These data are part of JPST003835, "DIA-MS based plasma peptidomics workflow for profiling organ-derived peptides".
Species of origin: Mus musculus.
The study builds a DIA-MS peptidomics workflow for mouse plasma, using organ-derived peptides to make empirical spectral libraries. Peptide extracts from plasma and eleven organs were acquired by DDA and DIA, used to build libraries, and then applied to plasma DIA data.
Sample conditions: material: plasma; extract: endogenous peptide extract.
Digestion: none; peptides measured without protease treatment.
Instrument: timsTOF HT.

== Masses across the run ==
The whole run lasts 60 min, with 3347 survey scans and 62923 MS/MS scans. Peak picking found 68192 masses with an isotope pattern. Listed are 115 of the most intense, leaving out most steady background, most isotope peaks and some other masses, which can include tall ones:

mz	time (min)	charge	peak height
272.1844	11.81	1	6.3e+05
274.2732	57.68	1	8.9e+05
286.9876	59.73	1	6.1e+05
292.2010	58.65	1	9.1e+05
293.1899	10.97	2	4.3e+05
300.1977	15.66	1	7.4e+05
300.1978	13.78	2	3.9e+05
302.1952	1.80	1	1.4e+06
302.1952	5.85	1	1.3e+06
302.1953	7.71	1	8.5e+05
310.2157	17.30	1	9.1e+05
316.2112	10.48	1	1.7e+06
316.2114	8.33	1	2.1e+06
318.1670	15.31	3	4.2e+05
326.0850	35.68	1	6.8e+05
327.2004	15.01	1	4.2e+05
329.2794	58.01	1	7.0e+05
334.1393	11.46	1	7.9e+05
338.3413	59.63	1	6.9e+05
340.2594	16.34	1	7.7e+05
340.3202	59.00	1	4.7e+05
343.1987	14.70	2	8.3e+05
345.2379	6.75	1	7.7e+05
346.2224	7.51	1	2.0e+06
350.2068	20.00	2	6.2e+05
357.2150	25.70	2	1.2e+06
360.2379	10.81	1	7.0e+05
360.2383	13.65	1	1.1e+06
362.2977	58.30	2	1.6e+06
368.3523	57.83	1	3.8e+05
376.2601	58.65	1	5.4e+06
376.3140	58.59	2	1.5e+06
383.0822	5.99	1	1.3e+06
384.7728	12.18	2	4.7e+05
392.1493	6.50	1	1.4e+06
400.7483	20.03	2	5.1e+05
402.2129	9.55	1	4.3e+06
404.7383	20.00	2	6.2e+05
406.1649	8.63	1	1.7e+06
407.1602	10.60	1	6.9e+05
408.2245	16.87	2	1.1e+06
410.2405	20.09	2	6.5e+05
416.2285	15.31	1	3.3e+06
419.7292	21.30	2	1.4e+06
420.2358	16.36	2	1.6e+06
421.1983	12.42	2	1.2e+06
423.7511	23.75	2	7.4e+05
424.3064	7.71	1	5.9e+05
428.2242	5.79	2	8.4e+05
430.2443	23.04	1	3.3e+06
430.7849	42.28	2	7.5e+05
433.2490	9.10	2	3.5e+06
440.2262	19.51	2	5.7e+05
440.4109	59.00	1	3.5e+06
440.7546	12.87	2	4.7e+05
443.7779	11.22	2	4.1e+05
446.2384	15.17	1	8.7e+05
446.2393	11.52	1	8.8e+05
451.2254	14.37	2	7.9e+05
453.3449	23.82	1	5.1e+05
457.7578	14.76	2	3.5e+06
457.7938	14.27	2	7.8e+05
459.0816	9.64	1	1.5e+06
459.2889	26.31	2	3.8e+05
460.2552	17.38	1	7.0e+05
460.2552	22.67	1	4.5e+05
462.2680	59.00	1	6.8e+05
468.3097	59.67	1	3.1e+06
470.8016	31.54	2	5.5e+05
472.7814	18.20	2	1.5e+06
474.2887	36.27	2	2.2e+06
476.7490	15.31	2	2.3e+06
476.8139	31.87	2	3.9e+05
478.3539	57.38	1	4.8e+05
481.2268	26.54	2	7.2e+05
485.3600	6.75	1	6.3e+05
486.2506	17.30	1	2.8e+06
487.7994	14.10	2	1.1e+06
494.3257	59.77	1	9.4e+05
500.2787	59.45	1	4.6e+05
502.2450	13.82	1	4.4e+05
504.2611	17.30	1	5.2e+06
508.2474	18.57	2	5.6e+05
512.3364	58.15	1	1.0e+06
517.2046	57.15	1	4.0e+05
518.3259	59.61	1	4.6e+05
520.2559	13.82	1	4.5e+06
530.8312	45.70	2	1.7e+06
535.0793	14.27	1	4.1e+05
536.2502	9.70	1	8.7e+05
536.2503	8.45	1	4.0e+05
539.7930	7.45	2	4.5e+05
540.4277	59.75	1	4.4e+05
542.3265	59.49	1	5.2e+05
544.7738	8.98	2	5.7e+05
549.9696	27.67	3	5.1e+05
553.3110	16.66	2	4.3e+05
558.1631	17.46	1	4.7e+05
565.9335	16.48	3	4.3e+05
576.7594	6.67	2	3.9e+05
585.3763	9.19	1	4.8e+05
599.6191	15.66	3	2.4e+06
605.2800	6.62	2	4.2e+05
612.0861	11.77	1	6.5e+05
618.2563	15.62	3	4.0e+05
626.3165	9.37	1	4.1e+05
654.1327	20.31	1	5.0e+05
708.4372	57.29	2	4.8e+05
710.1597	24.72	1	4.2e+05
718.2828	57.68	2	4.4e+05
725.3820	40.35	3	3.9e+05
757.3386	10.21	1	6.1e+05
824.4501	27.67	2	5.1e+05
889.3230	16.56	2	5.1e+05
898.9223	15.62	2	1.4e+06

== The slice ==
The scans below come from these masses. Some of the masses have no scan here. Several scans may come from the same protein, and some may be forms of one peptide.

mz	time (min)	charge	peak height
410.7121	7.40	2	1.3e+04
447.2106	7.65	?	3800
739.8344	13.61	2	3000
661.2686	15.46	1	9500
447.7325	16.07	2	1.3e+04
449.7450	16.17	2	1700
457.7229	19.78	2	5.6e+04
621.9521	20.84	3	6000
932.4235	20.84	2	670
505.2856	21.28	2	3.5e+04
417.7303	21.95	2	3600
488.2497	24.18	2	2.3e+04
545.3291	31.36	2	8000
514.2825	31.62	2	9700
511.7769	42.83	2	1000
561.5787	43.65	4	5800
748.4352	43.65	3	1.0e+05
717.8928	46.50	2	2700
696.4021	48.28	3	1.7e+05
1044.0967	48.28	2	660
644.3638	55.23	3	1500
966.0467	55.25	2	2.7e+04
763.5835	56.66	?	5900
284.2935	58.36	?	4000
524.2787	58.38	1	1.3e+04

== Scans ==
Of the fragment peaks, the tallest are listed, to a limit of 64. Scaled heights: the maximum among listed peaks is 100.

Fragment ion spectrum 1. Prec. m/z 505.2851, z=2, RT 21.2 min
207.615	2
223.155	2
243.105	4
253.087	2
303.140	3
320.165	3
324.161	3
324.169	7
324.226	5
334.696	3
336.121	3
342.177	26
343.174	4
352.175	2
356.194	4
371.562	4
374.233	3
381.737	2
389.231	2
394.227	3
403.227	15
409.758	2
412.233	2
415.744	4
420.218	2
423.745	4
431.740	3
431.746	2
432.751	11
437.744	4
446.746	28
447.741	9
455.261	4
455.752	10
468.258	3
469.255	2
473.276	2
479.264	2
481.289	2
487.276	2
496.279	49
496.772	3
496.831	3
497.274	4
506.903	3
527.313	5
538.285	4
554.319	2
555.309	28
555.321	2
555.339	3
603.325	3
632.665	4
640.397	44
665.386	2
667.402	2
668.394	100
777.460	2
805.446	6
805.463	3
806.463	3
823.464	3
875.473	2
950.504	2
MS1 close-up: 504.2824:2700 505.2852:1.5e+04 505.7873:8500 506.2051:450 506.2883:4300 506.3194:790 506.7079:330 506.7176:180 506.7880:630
Candidate: RGMPLLHSV
Chance of being right: 0.99
Identified fragments:
* 342.177 = y3
* 455.261 = y4
* 665.386 = y6
* 555.309 = b5
* 668.394 = b6
* 334.696 = b6(2+)
* 805.446 = b7
* 403.227 = b7(2+)
* 446.746 = b8(2+)
* 324.169 = y3-18
* 538.285 = b5-17
* 394.227 = b7-18(2+)
* 875.473 = b8-17
* 437.744 = b8-18(2+)
* 527.313 = a5
* 640.397 = a6
* 496.279 = precursor-18(2+)
* 496.772 = precursor-17(2+)
* 324.226 = internal PLL

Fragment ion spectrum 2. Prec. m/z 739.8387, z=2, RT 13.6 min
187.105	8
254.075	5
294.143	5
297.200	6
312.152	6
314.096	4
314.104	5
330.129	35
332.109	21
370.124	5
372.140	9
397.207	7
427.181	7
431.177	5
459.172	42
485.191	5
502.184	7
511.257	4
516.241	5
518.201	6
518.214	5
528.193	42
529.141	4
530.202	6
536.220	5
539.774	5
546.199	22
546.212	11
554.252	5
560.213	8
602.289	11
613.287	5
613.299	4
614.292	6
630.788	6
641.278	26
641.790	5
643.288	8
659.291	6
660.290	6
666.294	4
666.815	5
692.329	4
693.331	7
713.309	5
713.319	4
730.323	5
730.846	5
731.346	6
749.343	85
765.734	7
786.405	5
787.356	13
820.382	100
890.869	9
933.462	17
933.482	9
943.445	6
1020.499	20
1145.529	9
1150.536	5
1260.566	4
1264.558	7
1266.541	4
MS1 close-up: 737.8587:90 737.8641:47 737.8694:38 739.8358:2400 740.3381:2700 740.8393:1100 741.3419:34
Candidate: DVDESIAGRTTDAE
Chance of being right: 0.99
Identified fragments:
* 536.220 = y5
* 692.329 = y6
* 749.343 = y7
* 820.382 = y8
* 933.462 = y9
* 1020.499 = y10
* 1264.558 = y12
* 330.129 = b3
* 459.172 = b4
* 546.199 = b5
* 659.291 = b6
* 730.323 = b7
* 787.356 = b8
* 943.445 = b9
* 1145.529 = b11
* 1260.566 = b12
* 630.788 = b12(2+)
* 666.294 = b13(2+)
* 518.214 = y5-18
* 731.346 = y7-18
* 528.193 = b5-18
* 641.278 = b6-18
* 187.105 = a2
* 431.177 = a4
* 314.096 = internal DES-18
* 332.109 = internal DES

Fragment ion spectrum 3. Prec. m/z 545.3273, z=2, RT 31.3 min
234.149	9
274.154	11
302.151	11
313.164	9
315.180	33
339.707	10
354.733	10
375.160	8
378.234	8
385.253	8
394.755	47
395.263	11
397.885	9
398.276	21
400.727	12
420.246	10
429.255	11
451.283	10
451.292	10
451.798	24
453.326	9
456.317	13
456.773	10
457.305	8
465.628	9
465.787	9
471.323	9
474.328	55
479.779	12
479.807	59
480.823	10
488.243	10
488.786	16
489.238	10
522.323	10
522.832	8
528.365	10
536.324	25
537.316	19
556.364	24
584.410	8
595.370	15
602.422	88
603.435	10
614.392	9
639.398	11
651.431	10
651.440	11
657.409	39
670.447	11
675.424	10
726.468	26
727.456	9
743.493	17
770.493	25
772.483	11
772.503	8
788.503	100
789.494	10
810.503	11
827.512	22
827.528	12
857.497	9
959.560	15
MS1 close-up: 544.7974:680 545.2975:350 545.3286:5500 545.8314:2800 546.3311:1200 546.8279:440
Candidate: MGIWKKLTL
Chance of being right: 0.99
Identified fragments:
* 474.328 = y4
* 602.422 = y5
* 788.503 = y6
* 394.755 = y6(2+)
* 451.292 = y7(2+)
* 479.807 = y8(2+)
* 302.151 = b3
* 857.497 = b7
* 429.255 = b7(2+)
* 479.779 = b8(2+)
* 456.317 = y4-18
* 457.305 = y4-17
* 584.410 = y5-18
* 770.493 = y6-18
* 420.246 = b7-18(2+)
* 274.154 = a3
* 536.324 = precursor-18(2+)
* 315.180 = internal WK

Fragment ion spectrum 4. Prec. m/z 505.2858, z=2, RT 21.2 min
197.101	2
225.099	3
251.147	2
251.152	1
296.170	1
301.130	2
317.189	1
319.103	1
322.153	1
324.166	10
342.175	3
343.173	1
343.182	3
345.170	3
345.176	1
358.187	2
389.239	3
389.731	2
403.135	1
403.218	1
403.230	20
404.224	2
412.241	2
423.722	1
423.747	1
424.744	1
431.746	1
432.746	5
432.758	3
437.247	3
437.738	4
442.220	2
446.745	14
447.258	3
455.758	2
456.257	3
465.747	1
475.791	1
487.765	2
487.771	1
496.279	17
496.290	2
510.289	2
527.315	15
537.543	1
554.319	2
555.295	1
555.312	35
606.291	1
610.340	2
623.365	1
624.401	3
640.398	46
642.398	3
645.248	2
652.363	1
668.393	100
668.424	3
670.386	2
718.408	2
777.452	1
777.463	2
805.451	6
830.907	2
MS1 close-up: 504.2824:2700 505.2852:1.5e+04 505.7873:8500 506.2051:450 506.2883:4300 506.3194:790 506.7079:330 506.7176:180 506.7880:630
Same precursor as scan 1 and at about the same time. The peaks in common include scan 1's b5, b6, b7, b7(2+), b8(2+) and y3.
Candidate: RGMPLLHSV
Chance of being right: 0.99
Identified fragments:
* 342.175 = y3
* 345.170 = b3
* 442.220 = b4
* 555.312 = b5
* 668.393 = b6
* 805.451 = b7
* 403.230 = b7(2+)
* 446.745 = b8(2+)
* 324.166 = y3-18
* 437.247 = y4-18
* 197.101 = b2-17
* 437.738 = b8-18(2+)
* 527.315 = a5
* 640.398 = a6
* 777.452 = a7
* 496.279 = precursor-18(2+)
* 225.099 = internal HS
* 251.152 = internal LH

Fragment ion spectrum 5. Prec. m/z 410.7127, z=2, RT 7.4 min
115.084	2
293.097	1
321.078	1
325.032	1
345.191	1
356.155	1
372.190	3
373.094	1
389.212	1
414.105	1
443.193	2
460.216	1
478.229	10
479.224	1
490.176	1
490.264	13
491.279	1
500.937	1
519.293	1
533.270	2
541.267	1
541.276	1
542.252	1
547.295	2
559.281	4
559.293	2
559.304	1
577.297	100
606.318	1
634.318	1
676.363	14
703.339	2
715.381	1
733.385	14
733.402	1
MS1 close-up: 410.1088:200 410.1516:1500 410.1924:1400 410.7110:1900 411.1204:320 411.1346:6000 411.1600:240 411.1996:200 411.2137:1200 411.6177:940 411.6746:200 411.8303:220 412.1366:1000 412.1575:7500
Candidate: SGVSTRDV
Chance of being right: 0.99
Identified fragments:
* 389.212 = y3
* 490.264 = y4
* 577.297 = y5
* 676.363 = y6
* 733.385 = y7
* 703.339 = b7
* 372.190 = y3-17
* 559.281 = y5-18
* 715.381 = y7-18
* 345.191 = internal STR
* 460.216 = internal STRD

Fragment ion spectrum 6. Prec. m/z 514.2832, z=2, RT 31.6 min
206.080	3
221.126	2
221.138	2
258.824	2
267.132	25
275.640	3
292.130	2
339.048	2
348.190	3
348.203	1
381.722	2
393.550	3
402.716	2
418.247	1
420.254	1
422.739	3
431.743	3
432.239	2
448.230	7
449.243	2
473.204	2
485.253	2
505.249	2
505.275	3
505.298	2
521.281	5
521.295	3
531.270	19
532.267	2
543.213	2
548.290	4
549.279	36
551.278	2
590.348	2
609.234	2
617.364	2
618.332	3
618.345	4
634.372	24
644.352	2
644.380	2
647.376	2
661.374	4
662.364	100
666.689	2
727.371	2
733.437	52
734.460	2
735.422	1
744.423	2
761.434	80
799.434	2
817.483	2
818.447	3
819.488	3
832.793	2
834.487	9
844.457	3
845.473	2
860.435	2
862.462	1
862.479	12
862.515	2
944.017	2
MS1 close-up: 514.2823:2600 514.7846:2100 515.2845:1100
Candidate: RGAYTLVTF
Chance of being right: 0.90
Identified fragments:
* 267.132 = y2
* 448.230 = b4
* 549.279 = b5
* 662.364 = b6
* 761.434 = b7
* 862.479 = b8
* 431.743 = b8(2+)
* 348.190 = y3-18
* 531.270 = b5-18
* 644.352 = b6-18
* 422.739 = b8-18(2+)
* 521.281 = a5
* 634.372 = a6
* 733.437 = a7
* 834.487 = a8
* 505.275 = precursor-18(2+)
* 292.130 = internal GAY
* 449.243 = internal AYTL

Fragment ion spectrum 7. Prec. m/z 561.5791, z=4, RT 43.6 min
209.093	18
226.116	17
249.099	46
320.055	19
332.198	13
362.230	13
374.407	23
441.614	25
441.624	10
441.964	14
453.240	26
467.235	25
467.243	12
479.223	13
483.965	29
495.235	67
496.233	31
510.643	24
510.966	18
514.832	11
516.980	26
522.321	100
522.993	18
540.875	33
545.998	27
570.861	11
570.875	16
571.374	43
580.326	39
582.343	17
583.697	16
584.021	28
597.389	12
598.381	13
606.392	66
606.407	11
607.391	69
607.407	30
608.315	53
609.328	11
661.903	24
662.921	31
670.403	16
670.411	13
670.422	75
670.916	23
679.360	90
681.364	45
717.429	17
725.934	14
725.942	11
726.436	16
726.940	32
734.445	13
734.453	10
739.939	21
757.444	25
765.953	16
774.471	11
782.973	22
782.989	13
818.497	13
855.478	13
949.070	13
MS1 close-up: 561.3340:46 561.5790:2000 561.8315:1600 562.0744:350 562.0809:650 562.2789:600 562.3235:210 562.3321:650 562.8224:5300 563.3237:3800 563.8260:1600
Candidate: (pyro)-QHVFLAPQQALSLLQRVRR
Chance of being right: 0.90
Identified fragments:
* 570.875 = y9(2+)
* 606.392 = y10(2+)
* 670.422 = y11(2+)
* 734.445 = y12(2+)
* 782.973 = y13(2+)
* 522.321 = y13(3+)
* 818.497 = y14(2+)
* 545.998 = y14(3+)
* 583.697 = y15(3+)
* 249.099 = b2
* 495.235 = b4
* 608.315 = b5
* 679.360 = b6
* 597.389 = y10-18(2+)
* 661.903 = y11-17(2+)
* 725.934 = y12-17(2+)
* 774.471 = y13-17(2+)
* 467.243 = a4
* 580.326 = a5
* 332.198 = internal FLA
* 726.436 = y12-17(2+)+i

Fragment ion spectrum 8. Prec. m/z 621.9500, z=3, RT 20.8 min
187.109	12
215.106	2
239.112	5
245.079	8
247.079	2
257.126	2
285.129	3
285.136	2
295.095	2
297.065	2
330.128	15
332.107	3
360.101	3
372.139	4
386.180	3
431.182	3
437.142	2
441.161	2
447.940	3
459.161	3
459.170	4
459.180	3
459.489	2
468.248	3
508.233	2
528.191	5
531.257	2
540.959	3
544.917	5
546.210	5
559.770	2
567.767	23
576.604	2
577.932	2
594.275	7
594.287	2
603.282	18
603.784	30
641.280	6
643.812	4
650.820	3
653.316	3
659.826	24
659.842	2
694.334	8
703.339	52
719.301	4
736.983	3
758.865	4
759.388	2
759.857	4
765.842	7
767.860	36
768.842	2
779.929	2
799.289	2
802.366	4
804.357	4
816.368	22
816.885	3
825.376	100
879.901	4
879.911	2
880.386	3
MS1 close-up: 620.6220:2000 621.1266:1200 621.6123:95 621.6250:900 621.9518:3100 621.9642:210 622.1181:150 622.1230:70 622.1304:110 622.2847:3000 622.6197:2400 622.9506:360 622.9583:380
Against scan 2, the neutral mass is about 385.17 Da heavier. The peaks in common include that scan's b3, b4 and b5.
Candidate: DVDESIAGRTTDAEFHT
Chance of being right: 0.99
Identified fragments:
* 257.126 = y2
* 719.301 = y6
* 567.767 = y10(2+)
* 603.282 = y11(2+)
* 659.826 = y12(2+)
* 703.339 = y13(2+)
* 767.860 = y14(2+)
* 825.376 = y15(2+)
* 215.106 = b2
* 330.128 = b3
* 459.170 = b4
* 546.210 = b5
* 804.357 = b15(2+)
* 239.112 = y2-18
* 386.180 = y3-18
* 594.275 = y11-18(2+)
* 650.820 = y12-18(2+)
* 694.334 = y13-18(2+)
* 758.865 = y14-18(2+)
* 816.368 = y15-18(2+)
* 441.161 = b4-18
* 528.191 = b5-18
* 641.280 = b6-18
* 187.109 = a2
* 245.079 = internal DE
* 285.136 = internal FH
* 332.107 = internal DES

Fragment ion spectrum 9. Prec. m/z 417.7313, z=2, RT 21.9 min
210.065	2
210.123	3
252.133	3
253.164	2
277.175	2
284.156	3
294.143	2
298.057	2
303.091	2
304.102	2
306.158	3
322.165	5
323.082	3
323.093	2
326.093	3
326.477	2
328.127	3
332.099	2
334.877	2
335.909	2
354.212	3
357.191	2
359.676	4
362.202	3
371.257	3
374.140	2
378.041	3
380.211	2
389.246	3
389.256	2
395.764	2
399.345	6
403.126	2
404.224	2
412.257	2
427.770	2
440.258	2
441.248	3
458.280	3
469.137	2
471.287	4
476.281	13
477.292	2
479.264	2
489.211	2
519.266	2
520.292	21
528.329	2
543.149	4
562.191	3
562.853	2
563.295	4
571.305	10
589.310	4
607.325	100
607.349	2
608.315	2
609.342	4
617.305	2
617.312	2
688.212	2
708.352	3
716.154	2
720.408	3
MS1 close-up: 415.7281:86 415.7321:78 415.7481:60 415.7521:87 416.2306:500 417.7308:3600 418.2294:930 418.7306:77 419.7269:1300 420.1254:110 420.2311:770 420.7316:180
Candidate: GGLSTLRM
Chance of being right: 0.90
Identified fragments:
* 306.158 = y2
* 520.292 = y4
* 607.325 = y5
* 720.408 = y6
* 252.133 = y4-17(2+)
* 589.310 = y5-18
* 380.211 = y7-18(2+)
* 210.123 = b3-18

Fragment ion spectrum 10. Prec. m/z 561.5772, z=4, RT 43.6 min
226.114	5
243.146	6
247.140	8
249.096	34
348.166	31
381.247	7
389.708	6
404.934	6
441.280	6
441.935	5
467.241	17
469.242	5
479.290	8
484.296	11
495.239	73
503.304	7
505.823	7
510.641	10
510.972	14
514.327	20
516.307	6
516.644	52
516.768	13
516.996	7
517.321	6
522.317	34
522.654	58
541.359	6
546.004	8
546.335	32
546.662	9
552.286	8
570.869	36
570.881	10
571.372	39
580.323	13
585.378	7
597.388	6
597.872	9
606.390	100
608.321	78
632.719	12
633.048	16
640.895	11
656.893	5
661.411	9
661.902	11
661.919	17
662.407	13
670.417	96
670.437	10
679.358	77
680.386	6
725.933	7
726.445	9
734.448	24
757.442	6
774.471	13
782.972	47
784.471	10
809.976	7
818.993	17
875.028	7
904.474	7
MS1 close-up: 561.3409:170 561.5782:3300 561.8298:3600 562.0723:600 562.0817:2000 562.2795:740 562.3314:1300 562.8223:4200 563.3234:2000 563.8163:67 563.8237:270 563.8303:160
Same precursor as scan 7 and at about the same time. Recurring here: that scan's b6, y9(2+), y10(2+), y11(2+), y12(2+), y13(2+), y13(3+) and y14(3+).
Candidate: (pyro)-QHVFLAPQQALSLLQRVRR
Chance of being right: 0.99
Identified fragments:
* 514.327 = y8(2+)
* 570.869 = y9(2+)
* 606.390 = y10(2+)
* 670.417 = y11(2+)
* 734.448 = y12(2+)
* 782.972 = y13(2+)
* 522.317 = y13(3+)
* 546.004 = y14(3+)
* 875.028 = y15(2+)
* 632.719 = y16(3+)
* 249.096 = b2
* 348.166 = b3
* 495.239 = b4
* 608.321 = b5
* 679.358 = b6
* 904.474 = b8
* 516.768 = b9(2+)
* 552.286 = b10(2+)
* 505.823 = y8-17(2+)
* 597.388 = y10-18(2+)
* 597.872 = y10-17(2+)
* 661.411 = y11-18(2+)
* 661.902 = y11-17(2+)
* 725.933 = y12-17(2+)
* 774.471 = y13-17(2+)
* 809.976 = y14-17(2+)
* 467.241 = a4
* 580.323 = a5
* 522.654 = y13(3+)+i
* 571.372 = y9(2+)+i
* 633.048 = y16(3+)+i
* 662.407 = y11-17(2+)+i

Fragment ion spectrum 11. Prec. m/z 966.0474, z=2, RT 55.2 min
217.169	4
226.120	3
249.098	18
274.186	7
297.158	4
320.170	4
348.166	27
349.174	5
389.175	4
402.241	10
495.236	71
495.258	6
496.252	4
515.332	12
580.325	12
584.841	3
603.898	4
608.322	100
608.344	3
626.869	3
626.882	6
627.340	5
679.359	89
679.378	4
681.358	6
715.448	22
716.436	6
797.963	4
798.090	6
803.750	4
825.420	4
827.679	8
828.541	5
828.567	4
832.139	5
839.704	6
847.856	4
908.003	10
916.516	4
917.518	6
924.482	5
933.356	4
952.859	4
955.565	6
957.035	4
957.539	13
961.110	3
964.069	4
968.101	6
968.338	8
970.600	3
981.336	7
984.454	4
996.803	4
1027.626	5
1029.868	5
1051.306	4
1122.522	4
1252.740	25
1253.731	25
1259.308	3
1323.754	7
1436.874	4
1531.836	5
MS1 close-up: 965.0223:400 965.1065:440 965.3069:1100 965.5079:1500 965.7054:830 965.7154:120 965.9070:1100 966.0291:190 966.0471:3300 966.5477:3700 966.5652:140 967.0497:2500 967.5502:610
Compared with scan 10, this peptide measures about 312.20 Da lighter. The peaks in common include scan 10's b2, b3, b4, b5 and b6. Shifted by that mass, divided by the ion's charge: that scan's y13(2+) to 626.869 (y11(2+) here).
Candidate: (pyro)-QHVFLAPQQALSLLQRV
Chance of being right: 0.99
Identified fragments:
* 274.186 = y2
* 402.241 = y3
* 515.332 = y4
* 715.448 = y6
* 828.541 = y7
* 1027.626 = y9
* 1252.740 = y11
* 626.869 = y11(2+)
* 1323.754 = y12
* 1436.874 = y13
* 249.098 = b2
* 348.166 = b3
* 495.236 = b4
* 608.322 = b5
* 679.359 = b6
* 320.170 = a3
* 580.325 = a5
* 957.035 = precursor-18(2+)
* 957.539 = precursor-17(2+)
* 226.120 = internal PQ
* 297.158 = internal APQ

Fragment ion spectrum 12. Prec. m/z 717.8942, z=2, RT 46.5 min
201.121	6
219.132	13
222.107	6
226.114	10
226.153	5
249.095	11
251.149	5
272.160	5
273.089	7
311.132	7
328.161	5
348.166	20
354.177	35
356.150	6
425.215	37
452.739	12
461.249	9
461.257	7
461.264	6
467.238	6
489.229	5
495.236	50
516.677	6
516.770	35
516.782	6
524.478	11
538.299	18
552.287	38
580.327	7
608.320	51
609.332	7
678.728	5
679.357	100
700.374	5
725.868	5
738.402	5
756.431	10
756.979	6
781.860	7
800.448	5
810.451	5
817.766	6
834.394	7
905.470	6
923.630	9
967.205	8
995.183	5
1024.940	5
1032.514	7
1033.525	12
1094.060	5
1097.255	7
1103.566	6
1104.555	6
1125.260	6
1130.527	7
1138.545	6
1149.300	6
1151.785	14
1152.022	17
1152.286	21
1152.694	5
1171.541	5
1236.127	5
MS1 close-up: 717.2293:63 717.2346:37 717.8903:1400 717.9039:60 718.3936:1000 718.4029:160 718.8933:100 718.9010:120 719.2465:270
Against scan 11, this peptide measures about 496.31 Da lighter. The peaks in common include scan 11's b2, b3, b4, b5 and b6. Shifted by that mass: scan 11's y11 to 756.431 (y7 here).
Candidate: (pyro)-QHVFLAPQQALSL
Chance of being right: 0.99
Identified fragments:
* 219.132 = y2
* 756.431 = y7
* 249.095 = b2
* 348.166 = b3
* 495.236 = b4
* 608.320 = b5
* 679.357 = b6
* 452.739 = b8(2+)
* 1032.514 = b9
* 516.770 = b9(2+)
* 1103.566 = b10
* 552.287 = b10(2+)
* 201.121 = y2-18
* 738.402 = y7-18
* 810.451 = y8-17
* 467.238 = a4
* 580.327 = a5
* 272.160 = internal ALS
* 328.161 = internal QQA
* 354.177 = internal PQQ
* 425.215 = internal APQQ
* 538.299 = internal PQQAL

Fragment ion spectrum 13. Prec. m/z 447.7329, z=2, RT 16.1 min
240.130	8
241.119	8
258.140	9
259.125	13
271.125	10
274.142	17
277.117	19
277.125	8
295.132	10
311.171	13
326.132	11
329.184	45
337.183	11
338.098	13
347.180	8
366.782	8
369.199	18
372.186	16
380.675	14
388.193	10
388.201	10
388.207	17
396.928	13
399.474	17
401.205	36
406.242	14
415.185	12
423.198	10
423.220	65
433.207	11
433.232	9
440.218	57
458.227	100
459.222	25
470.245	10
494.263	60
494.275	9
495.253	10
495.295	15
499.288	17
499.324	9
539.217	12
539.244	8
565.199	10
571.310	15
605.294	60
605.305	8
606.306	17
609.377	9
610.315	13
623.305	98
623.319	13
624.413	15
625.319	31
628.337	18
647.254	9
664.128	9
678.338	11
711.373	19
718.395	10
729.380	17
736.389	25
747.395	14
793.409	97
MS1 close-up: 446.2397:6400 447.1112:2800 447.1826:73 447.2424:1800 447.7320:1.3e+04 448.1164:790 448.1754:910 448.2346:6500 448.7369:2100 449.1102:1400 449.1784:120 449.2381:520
Candidate: TGIEAKEF
Chance of being right: 0.99
Identified fragments:
* 295.132 = y2
* 423.220 = y3
* 494.263 = y4
* 623.305 = y5
* 736.389 = y6
* 793.409 = y7
* 401.205 = b4
* 729.380 = b7
* 277.117 = y2-18
* 605.294 = y5-18
* 388.201 = y7-18(2+)
* 711.373 = b7-18
* 311.171 = internal EAK-18
* 329.184 = internal EAK
* 458.227 = internal EAKE

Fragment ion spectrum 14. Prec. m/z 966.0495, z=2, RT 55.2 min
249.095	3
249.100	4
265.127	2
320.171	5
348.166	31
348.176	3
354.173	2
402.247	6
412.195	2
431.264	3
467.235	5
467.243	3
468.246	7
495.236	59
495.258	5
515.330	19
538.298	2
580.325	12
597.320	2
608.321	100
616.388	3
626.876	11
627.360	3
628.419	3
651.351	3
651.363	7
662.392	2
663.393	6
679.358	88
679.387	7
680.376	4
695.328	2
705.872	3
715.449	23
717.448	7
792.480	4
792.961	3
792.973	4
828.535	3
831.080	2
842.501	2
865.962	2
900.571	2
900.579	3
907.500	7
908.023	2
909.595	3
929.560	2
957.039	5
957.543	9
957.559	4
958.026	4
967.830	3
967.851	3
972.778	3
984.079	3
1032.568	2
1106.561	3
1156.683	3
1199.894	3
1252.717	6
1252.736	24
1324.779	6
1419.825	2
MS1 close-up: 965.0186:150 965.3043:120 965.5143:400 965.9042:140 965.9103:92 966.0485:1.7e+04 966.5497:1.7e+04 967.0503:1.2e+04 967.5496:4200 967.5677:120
The same precursor as scan 11 and at about the same time. Shared peaks include scan 11's b5, b6, y3, y4, y6, y7, y11 and y11(2+).
Candidate: (pyro)-QHVFLAPQQALSLLQRV
Chance of being right: 0.99
Identified fragments:
* 402.247 = y3
* 515.330 = y4
* 628.419 = y5
* 715.449 = y6
* 828.535 = y7
* 1252.736 = y11
* 626.876 = y11(2+)
* 662.392 = y12(2+)
* 792.480 = y14(2+)
* 249.100 = b2
* 348.166 = b3
* 495.236 = b4
* 608.321 = b5
* 679.358 = b6
* 907.500 = b16(2+)
* 1419.825 = y13-17
* 320.171 = a3
* 467.243 = a4
* 580.325 = a5
* 651.363 = a6
* 957.039 = precursor-18(2+)
* 957.543 = precursor-17(2+)
* 431.264 = internal VFLA
* 538.298 = internal PQQAL

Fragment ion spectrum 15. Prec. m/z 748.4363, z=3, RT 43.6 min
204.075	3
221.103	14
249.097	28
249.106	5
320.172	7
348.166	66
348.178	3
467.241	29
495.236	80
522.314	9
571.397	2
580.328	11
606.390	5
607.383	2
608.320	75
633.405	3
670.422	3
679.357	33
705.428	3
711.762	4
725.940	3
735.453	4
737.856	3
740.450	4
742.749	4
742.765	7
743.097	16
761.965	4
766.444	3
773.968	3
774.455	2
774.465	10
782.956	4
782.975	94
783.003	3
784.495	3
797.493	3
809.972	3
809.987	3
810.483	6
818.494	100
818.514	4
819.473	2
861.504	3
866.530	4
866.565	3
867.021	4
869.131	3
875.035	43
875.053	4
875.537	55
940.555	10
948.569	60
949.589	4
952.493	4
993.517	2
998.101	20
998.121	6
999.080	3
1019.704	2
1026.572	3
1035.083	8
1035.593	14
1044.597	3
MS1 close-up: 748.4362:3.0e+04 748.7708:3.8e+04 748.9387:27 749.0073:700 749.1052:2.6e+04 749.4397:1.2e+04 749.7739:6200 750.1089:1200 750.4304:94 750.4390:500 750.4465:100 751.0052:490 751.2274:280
Same neutral mass as scan 7, in a different charge state and at about the same time. Recurring here: that scan's b2, b4, b5, b6, y10(2+), y11(2+), y13(2+) and y14(2+).
Candidate: (pyro)-QHVFLAPQQALSLLQRVRR
Chance of being right: 0.90
Identified fragments:
* 606.390 = y10(2+)
* 670.422 = y11(2+)
* 782.975 = y13(2+)
* 818.494 = y14(2+)
* 875.035 = y15(2+)
* 948.569 = y16(2+)
* 998.101 = y17(2+)
* 249.097 = b2
* 348.166 = b3
* 495.236 = b4
* 608.320 = b5
* 679.357 = b6
* 1035.083 = b18(2+)
* 725.940 = y12-17(2+)
* 773.968 = y13-18(2+)
* 774.465 = y13-17(2+)
* 809.972 = y14-17(2+)
* 1026.572 = b18-17(2+)
* 221.103 = a2
* 320.172 = a3
* 467.241 = a4
* 580.328 = a5
* 742.765 = precursor-17(3+)
* 743.097 = precursor-17(3+)+i
* 875.537 = y15(2+)+i
* 1035.593 = b18(2+)+i

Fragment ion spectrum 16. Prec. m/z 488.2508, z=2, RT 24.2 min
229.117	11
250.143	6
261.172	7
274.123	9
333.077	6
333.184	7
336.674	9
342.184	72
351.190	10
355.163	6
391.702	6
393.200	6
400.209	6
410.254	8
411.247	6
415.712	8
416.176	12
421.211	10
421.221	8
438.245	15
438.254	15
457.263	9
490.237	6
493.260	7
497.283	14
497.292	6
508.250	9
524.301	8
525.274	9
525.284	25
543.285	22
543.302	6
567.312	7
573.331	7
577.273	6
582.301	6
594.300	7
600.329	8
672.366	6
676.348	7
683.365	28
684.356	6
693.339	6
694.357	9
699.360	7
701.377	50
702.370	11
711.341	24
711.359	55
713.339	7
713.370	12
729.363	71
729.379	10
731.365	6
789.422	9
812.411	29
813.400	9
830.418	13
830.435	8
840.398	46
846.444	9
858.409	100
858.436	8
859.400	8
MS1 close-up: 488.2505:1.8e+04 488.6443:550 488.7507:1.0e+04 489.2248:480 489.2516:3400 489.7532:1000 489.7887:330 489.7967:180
Candidate: EGLRSWEV
Chance of being right: 0.99
Identified fragments:
* 676.348 = y5
* 789.422 = y6
* 846.444 = y7
* 543.285 = b5
* 729.363 = b6
* 858.409 = b7
* 229.117 = y2-18
* 438.245 = b4-18
* 525.274 = b5-18
* 711.359 = b6-18
* 840.398 = b7-18
* 830.418 = a7
* 543.302 = internal LRSW

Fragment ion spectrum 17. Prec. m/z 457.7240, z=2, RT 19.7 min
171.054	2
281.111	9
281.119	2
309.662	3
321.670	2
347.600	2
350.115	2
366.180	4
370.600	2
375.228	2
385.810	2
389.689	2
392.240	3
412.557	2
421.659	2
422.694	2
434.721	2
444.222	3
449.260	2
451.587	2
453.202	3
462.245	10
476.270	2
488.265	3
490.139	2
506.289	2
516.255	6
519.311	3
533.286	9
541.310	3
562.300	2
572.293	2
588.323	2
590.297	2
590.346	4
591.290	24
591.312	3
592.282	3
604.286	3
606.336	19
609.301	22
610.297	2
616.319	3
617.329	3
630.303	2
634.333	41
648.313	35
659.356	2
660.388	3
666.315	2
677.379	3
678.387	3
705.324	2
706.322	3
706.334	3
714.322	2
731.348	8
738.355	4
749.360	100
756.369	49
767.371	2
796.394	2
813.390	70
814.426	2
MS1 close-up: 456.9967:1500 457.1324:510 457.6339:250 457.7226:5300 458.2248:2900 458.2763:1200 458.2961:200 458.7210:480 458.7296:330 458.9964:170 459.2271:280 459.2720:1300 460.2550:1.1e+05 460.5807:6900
Candidate: TGFRATDF
Chance of being right: 0.99
Identified fragments:
* 281.111 = y2
* 453.202 = y4
* 609.301 = y5
* 756.369 = y6
* 813.390 = y7
* 462.245 = b4
* 533.286 = b5
* 634.333 = b6
* 749.360 = b7
* 591.290 = y5-18
* 738.355 = y6-18
* 516.255 = b5-17
* 616.319 = b6-18
* 731.348 = b7-18
* 366.180 = b7-18(2+)
* 606.336 = a6
* 444.222 = internal RATD

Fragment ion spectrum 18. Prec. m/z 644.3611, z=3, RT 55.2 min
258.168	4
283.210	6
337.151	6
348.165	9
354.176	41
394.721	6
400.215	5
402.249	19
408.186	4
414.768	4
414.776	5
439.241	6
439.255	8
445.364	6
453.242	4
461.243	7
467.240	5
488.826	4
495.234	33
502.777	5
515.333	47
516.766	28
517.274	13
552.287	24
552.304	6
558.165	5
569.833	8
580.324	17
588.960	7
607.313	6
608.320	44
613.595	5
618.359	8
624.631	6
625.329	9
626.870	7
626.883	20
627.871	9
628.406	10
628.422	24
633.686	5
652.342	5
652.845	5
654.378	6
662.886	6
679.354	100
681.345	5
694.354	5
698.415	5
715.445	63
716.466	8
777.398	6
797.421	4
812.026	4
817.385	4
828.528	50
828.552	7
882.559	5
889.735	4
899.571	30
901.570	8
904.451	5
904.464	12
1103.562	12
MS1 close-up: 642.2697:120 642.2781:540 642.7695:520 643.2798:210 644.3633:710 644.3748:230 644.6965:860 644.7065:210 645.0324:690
The same neutral mass as scan 11, in a different charge state and at about the same time. Shared peaks include that scan's b4, b5, b6, y3, y4, y6, y7 and y11(2+).
Candidate: (pyro)-QHVFLAPQQALSLLQRV
Chance of being right: 0.90
Identified fragments:
* 402.249 = y3
* 515.333 = y4
* 258.168 = y4(2+)
* 715.445 = y6
* 828.528 = y7
* 414.768 = y7(2+)
* 899.571 = y8
* 626.870 = y11(2+)
* 348.165 = b3
* 495.234 = b4
* 608.320 = b5
* 679.354 = b6
* 904.464 = b8
* 516.766 = b9(2+)
* 1103.562 = b10
* 552.287 = b10(2+)
* 652.342 = b12(2+)
* 698.415 = y6-17
* 569.833 = y10-17(2+)
* 618.359 = y11-17(2+)
* 467.240 = a4
* 580.324 = a5
* 354.176 = internal PQQ
* 625.329 = internal PQQALS
* 652.845 = b12(2+)+i

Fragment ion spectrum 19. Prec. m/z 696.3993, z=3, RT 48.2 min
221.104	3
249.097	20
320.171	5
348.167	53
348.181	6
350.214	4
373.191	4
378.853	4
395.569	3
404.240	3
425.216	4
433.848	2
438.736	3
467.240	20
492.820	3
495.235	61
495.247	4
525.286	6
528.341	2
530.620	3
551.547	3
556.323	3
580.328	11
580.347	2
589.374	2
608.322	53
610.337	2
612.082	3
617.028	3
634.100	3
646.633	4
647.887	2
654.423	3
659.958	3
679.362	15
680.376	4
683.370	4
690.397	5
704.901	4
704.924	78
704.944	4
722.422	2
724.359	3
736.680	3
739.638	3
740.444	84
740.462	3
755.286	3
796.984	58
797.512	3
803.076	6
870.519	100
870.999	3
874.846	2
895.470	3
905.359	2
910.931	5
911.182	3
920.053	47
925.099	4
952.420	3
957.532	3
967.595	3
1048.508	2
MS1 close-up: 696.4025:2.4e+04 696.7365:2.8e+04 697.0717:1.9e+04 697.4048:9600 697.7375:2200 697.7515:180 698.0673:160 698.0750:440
Relative to scan 14, the neutral mass is about 156.09 Da heavier. Recurring here: scan 14's b2, b3, b4, b5 and b6. Moved by the same mass, divided by the ion's charge: scan 14's y11(2+) to 704.924 (y12(2+) here), y12(2+) to 740.444 (y13(2+) here), y14(2+) to 870.519 (y15(2+) here).
Candidate: (pyro)-QHVFLAPQQALSLLQRVR
Chance of being right: 0.90
Identified fragments:
* 492.820 = y8(2+)
* 528.341 = y9(2+)
* 704.924 = y12(2+)
* 740.444 = y13(2+)
* 796.984 = y14(2+)
* 870.519 = y15(2+)
* 920.053 = y16(2+)
* 249.097 = b2
* 348.167 = b3
* 495.235 = b4
* 608.322 = b5
* 679.362 = b6
* 647.887 = y11-17(2+)
* 221.104 = a2
* 320.171 = a3
* 467.240 = a4
* 580.328 = a5
* 690.397 = precursor-18(3+)
* 425.216 = internal APQQ

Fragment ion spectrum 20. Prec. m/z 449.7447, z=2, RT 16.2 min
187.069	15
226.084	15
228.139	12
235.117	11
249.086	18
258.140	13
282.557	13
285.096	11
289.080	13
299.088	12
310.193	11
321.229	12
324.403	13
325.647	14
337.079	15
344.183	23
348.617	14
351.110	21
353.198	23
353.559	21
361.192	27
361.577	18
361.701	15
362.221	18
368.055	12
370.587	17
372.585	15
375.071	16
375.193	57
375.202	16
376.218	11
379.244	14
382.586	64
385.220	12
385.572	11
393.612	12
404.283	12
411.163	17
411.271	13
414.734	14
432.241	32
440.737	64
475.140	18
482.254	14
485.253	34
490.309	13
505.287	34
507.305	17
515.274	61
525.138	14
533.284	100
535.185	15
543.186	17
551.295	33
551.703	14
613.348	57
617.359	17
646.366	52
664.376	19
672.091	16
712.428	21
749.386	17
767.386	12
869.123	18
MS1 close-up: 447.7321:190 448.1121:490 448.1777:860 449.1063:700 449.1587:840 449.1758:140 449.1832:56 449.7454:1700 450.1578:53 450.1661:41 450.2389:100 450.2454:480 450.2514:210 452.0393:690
Candidate: EGVKHLCL
Chance of being right: 0.99
Identified fragments:
* 485.253 = y4
* 613.348 = y5
* 712.428 = y6
* 385.220 = y7(2+)
* 187.069 = b2
* 551.295 = b5
* 664.376 = b6
* 767.386 = b7
* 533.284 = b5-18
* 646.366 = b6-18
* 749.386 = b7-18
* 375.193 = b7-18(2+)
* 258.140 = a3
* 440.737 = precursor-18(2+)
* 379.244 = internal KHL
* 482.254 = internal KHLC

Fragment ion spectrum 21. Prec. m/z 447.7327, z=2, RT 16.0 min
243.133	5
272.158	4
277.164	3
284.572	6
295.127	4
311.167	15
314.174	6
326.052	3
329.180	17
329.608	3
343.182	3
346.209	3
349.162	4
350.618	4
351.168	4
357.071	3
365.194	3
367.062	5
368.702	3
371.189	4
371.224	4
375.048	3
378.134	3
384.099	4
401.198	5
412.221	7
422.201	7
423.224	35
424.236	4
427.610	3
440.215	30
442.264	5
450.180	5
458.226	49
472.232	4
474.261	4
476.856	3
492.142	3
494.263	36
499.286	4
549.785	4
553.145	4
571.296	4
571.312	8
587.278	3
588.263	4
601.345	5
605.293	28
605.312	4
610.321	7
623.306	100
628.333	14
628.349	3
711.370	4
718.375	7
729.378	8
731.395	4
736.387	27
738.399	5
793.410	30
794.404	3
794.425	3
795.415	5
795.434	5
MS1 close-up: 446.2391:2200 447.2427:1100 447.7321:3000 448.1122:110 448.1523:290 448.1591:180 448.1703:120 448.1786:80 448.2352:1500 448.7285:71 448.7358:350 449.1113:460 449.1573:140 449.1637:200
Same precursor as scan 13 and at about the same time. Recurring here: that scan's b4, b7, y2, y3, y4, y5, y6 and y7.
Candidate: TGIEAKEF
Chance of being right: 0.99
Identified fragments:
* 295.127 = y2
* 423.224 = y3
* 494.263 = y4
* 623.306 = y5
* 736.387 = y6
* 368.702 = y6(2+)
* 793.410 = y7
* 272.158 = b3
* 401.198 = b4
* 472.232 = b5
* 729.378 = b7
* 365.194 = b7(2+)
* 605.293 = y5-18
* 718.375 = y6-18
* 711.370 = b7-18
* 243.133 = internal IE
* 314.174 = internal IEA
* 329.180 = internal EAK
* 442.264 = internal IEAK
* 458.226 = internal EAKE

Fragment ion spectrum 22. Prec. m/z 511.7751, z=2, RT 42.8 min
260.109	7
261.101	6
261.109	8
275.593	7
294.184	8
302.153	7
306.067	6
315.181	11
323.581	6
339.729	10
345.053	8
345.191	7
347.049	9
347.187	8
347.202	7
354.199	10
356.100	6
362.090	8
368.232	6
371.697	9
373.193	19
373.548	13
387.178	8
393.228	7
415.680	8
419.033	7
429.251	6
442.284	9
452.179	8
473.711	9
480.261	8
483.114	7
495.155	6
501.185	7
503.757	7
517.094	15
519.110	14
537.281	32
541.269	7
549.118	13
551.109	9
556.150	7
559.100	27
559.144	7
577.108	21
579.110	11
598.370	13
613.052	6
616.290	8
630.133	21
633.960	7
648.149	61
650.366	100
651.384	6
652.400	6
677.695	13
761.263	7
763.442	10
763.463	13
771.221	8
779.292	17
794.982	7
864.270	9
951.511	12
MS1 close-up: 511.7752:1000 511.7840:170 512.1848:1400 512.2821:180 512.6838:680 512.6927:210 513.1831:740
Candidate: AGMILGWKF
Chance of being right: 0.90
Identified fragments:
* 294.184 = y2
* 480.261 = y3
* 537.281 = y4
* 650.366 = y5
* 763.442 = y6
* 951.511 = y8
* 260.109 = b3
* 373.193 = b4
* 302.153 = internal GMI

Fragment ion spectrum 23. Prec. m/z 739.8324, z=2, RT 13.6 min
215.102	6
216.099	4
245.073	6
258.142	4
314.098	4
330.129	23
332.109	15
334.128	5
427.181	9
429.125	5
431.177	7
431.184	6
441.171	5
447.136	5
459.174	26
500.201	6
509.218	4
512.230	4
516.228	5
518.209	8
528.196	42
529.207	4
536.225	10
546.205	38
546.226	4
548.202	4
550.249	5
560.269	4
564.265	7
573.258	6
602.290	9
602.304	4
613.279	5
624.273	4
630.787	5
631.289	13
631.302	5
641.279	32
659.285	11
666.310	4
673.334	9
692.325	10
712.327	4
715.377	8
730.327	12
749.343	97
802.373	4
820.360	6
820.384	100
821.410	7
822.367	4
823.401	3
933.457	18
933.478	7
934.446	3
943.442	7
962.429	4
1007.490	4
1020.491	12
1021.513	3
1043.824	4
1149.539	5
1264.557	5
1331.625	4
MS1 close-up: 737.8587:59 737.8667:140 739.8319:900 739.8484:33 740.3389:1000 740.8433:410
Same precursor as scan 2 and at about the same time. Recurring here: scan 2's b12(2+), y5, y6, y7, y8, y9, y10 and y12.
Candidate: DVDESIAGRTTDAE
Chance of being right: 0.99
Identified fragments:
* 334.128 = y3
* 536.225 = y5
* 692.325 = y6
* 749.343 = y7
* 820.384 = y8
* 933.457 = y9
* 1020.491 = y10
* 1149.539 = y11
* 1264.557 = y12
* 215.102 = b2
* 330.129 = b3
* 459.174 = b4
* 546.205 = b5
* 659.285 = b6
* 730.327 = b7
* 943.442 = b9
* 630.787 = b12(2+)
* 1331.625 = b13
* 666.310 = b13(2+)
* 518.209 = y5-18
* 802.373 = y8-18
* 624.273 = y12-17(2+)
* 528.196 = b5-18
* 641.279 = b6-18
* 712.327 = b7-18
* 564.265 = b11-18(2+)
* 431.177 = a4
* 314.098 = internal DES-18
* 332.109 = internal DES

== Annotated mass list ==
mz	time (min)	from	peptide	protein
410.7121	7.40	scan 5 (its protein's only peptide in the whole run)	SGVSTRDV	Srp54 (rests on one peptide)
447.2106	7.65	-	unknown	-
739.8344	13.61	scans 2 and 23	DVDESIAGRTTDAE	F2
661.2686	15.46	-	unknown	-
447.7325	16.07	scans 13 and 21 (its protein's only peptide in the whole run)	TGIEAKEF	Scaf11 (rests on one peptide)
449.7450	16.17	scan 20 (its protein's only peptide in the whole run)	EGVKHLCL	Nox4 (rests on one peptide)
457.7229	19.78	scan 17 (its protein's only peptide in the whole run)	TGFRATDF	Sec24d (rests on one peptide)
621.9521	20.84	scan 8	DVDESIAGRTTDAEFHT	F2
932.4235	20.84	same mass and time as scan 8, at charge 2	DVDESIAGRTTDAEFHT	F2
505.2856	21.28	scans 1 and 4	RGMPLLHSV	Slc27a5
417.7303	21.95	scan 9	GGLSTLRM	Yipf3
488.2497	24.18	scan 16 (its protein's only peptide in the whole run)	EGLRSWEV	Fra10ac1 (rests on one peptide)
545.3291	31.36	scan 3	MGIWKKLTL	Slc27a5
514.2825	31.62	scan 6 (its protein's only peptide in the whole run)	RGAYTLVTF	Gaa (rests on one peptide)
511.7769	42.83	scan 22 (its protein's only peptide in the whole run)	AGMILGWKF	Parl (rests on one peptide)
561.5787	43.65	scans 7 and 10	(pyro)-QHVFLAPQQALSLLQRVRR	F2
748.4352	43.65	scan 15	(pyro)-QHVFLAPQQALSLLQRVRR	F2
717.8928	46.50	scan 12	(pyro)-QHVFLAPQQALSL	F2
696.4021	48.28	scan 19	(pyro)-QHVFLAPQQALSLLQRVR	F2
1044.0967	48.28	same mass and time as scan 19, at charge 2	(pyro)-QHVFLAPQQALSLLQRVR	F2
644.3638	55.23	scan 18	(pyro)-QHVFLAPQQALSLLQRV	F2
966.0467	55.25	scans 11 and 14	(pyro)-QHVFLAPQQALSLLQRV	F2
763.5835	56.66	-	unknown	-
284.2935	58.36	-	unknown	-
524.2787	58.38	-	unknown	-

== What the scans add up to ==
- Scans 1, 3 and 4: 2 peptides of Long-chain fatty acid transport protein 5 (Slc27a5, Q4LDG0). These scans cover residues 1-9 and 208-216 of its 689 residues.
- Scans 2, 7, 8, 10, 11, 12, 14, 15, 18, 19 and 23: 6 peptides of Prothrombin (F2, P19221). These scans cover residues 25-43 and 303-319 of its 618 residues.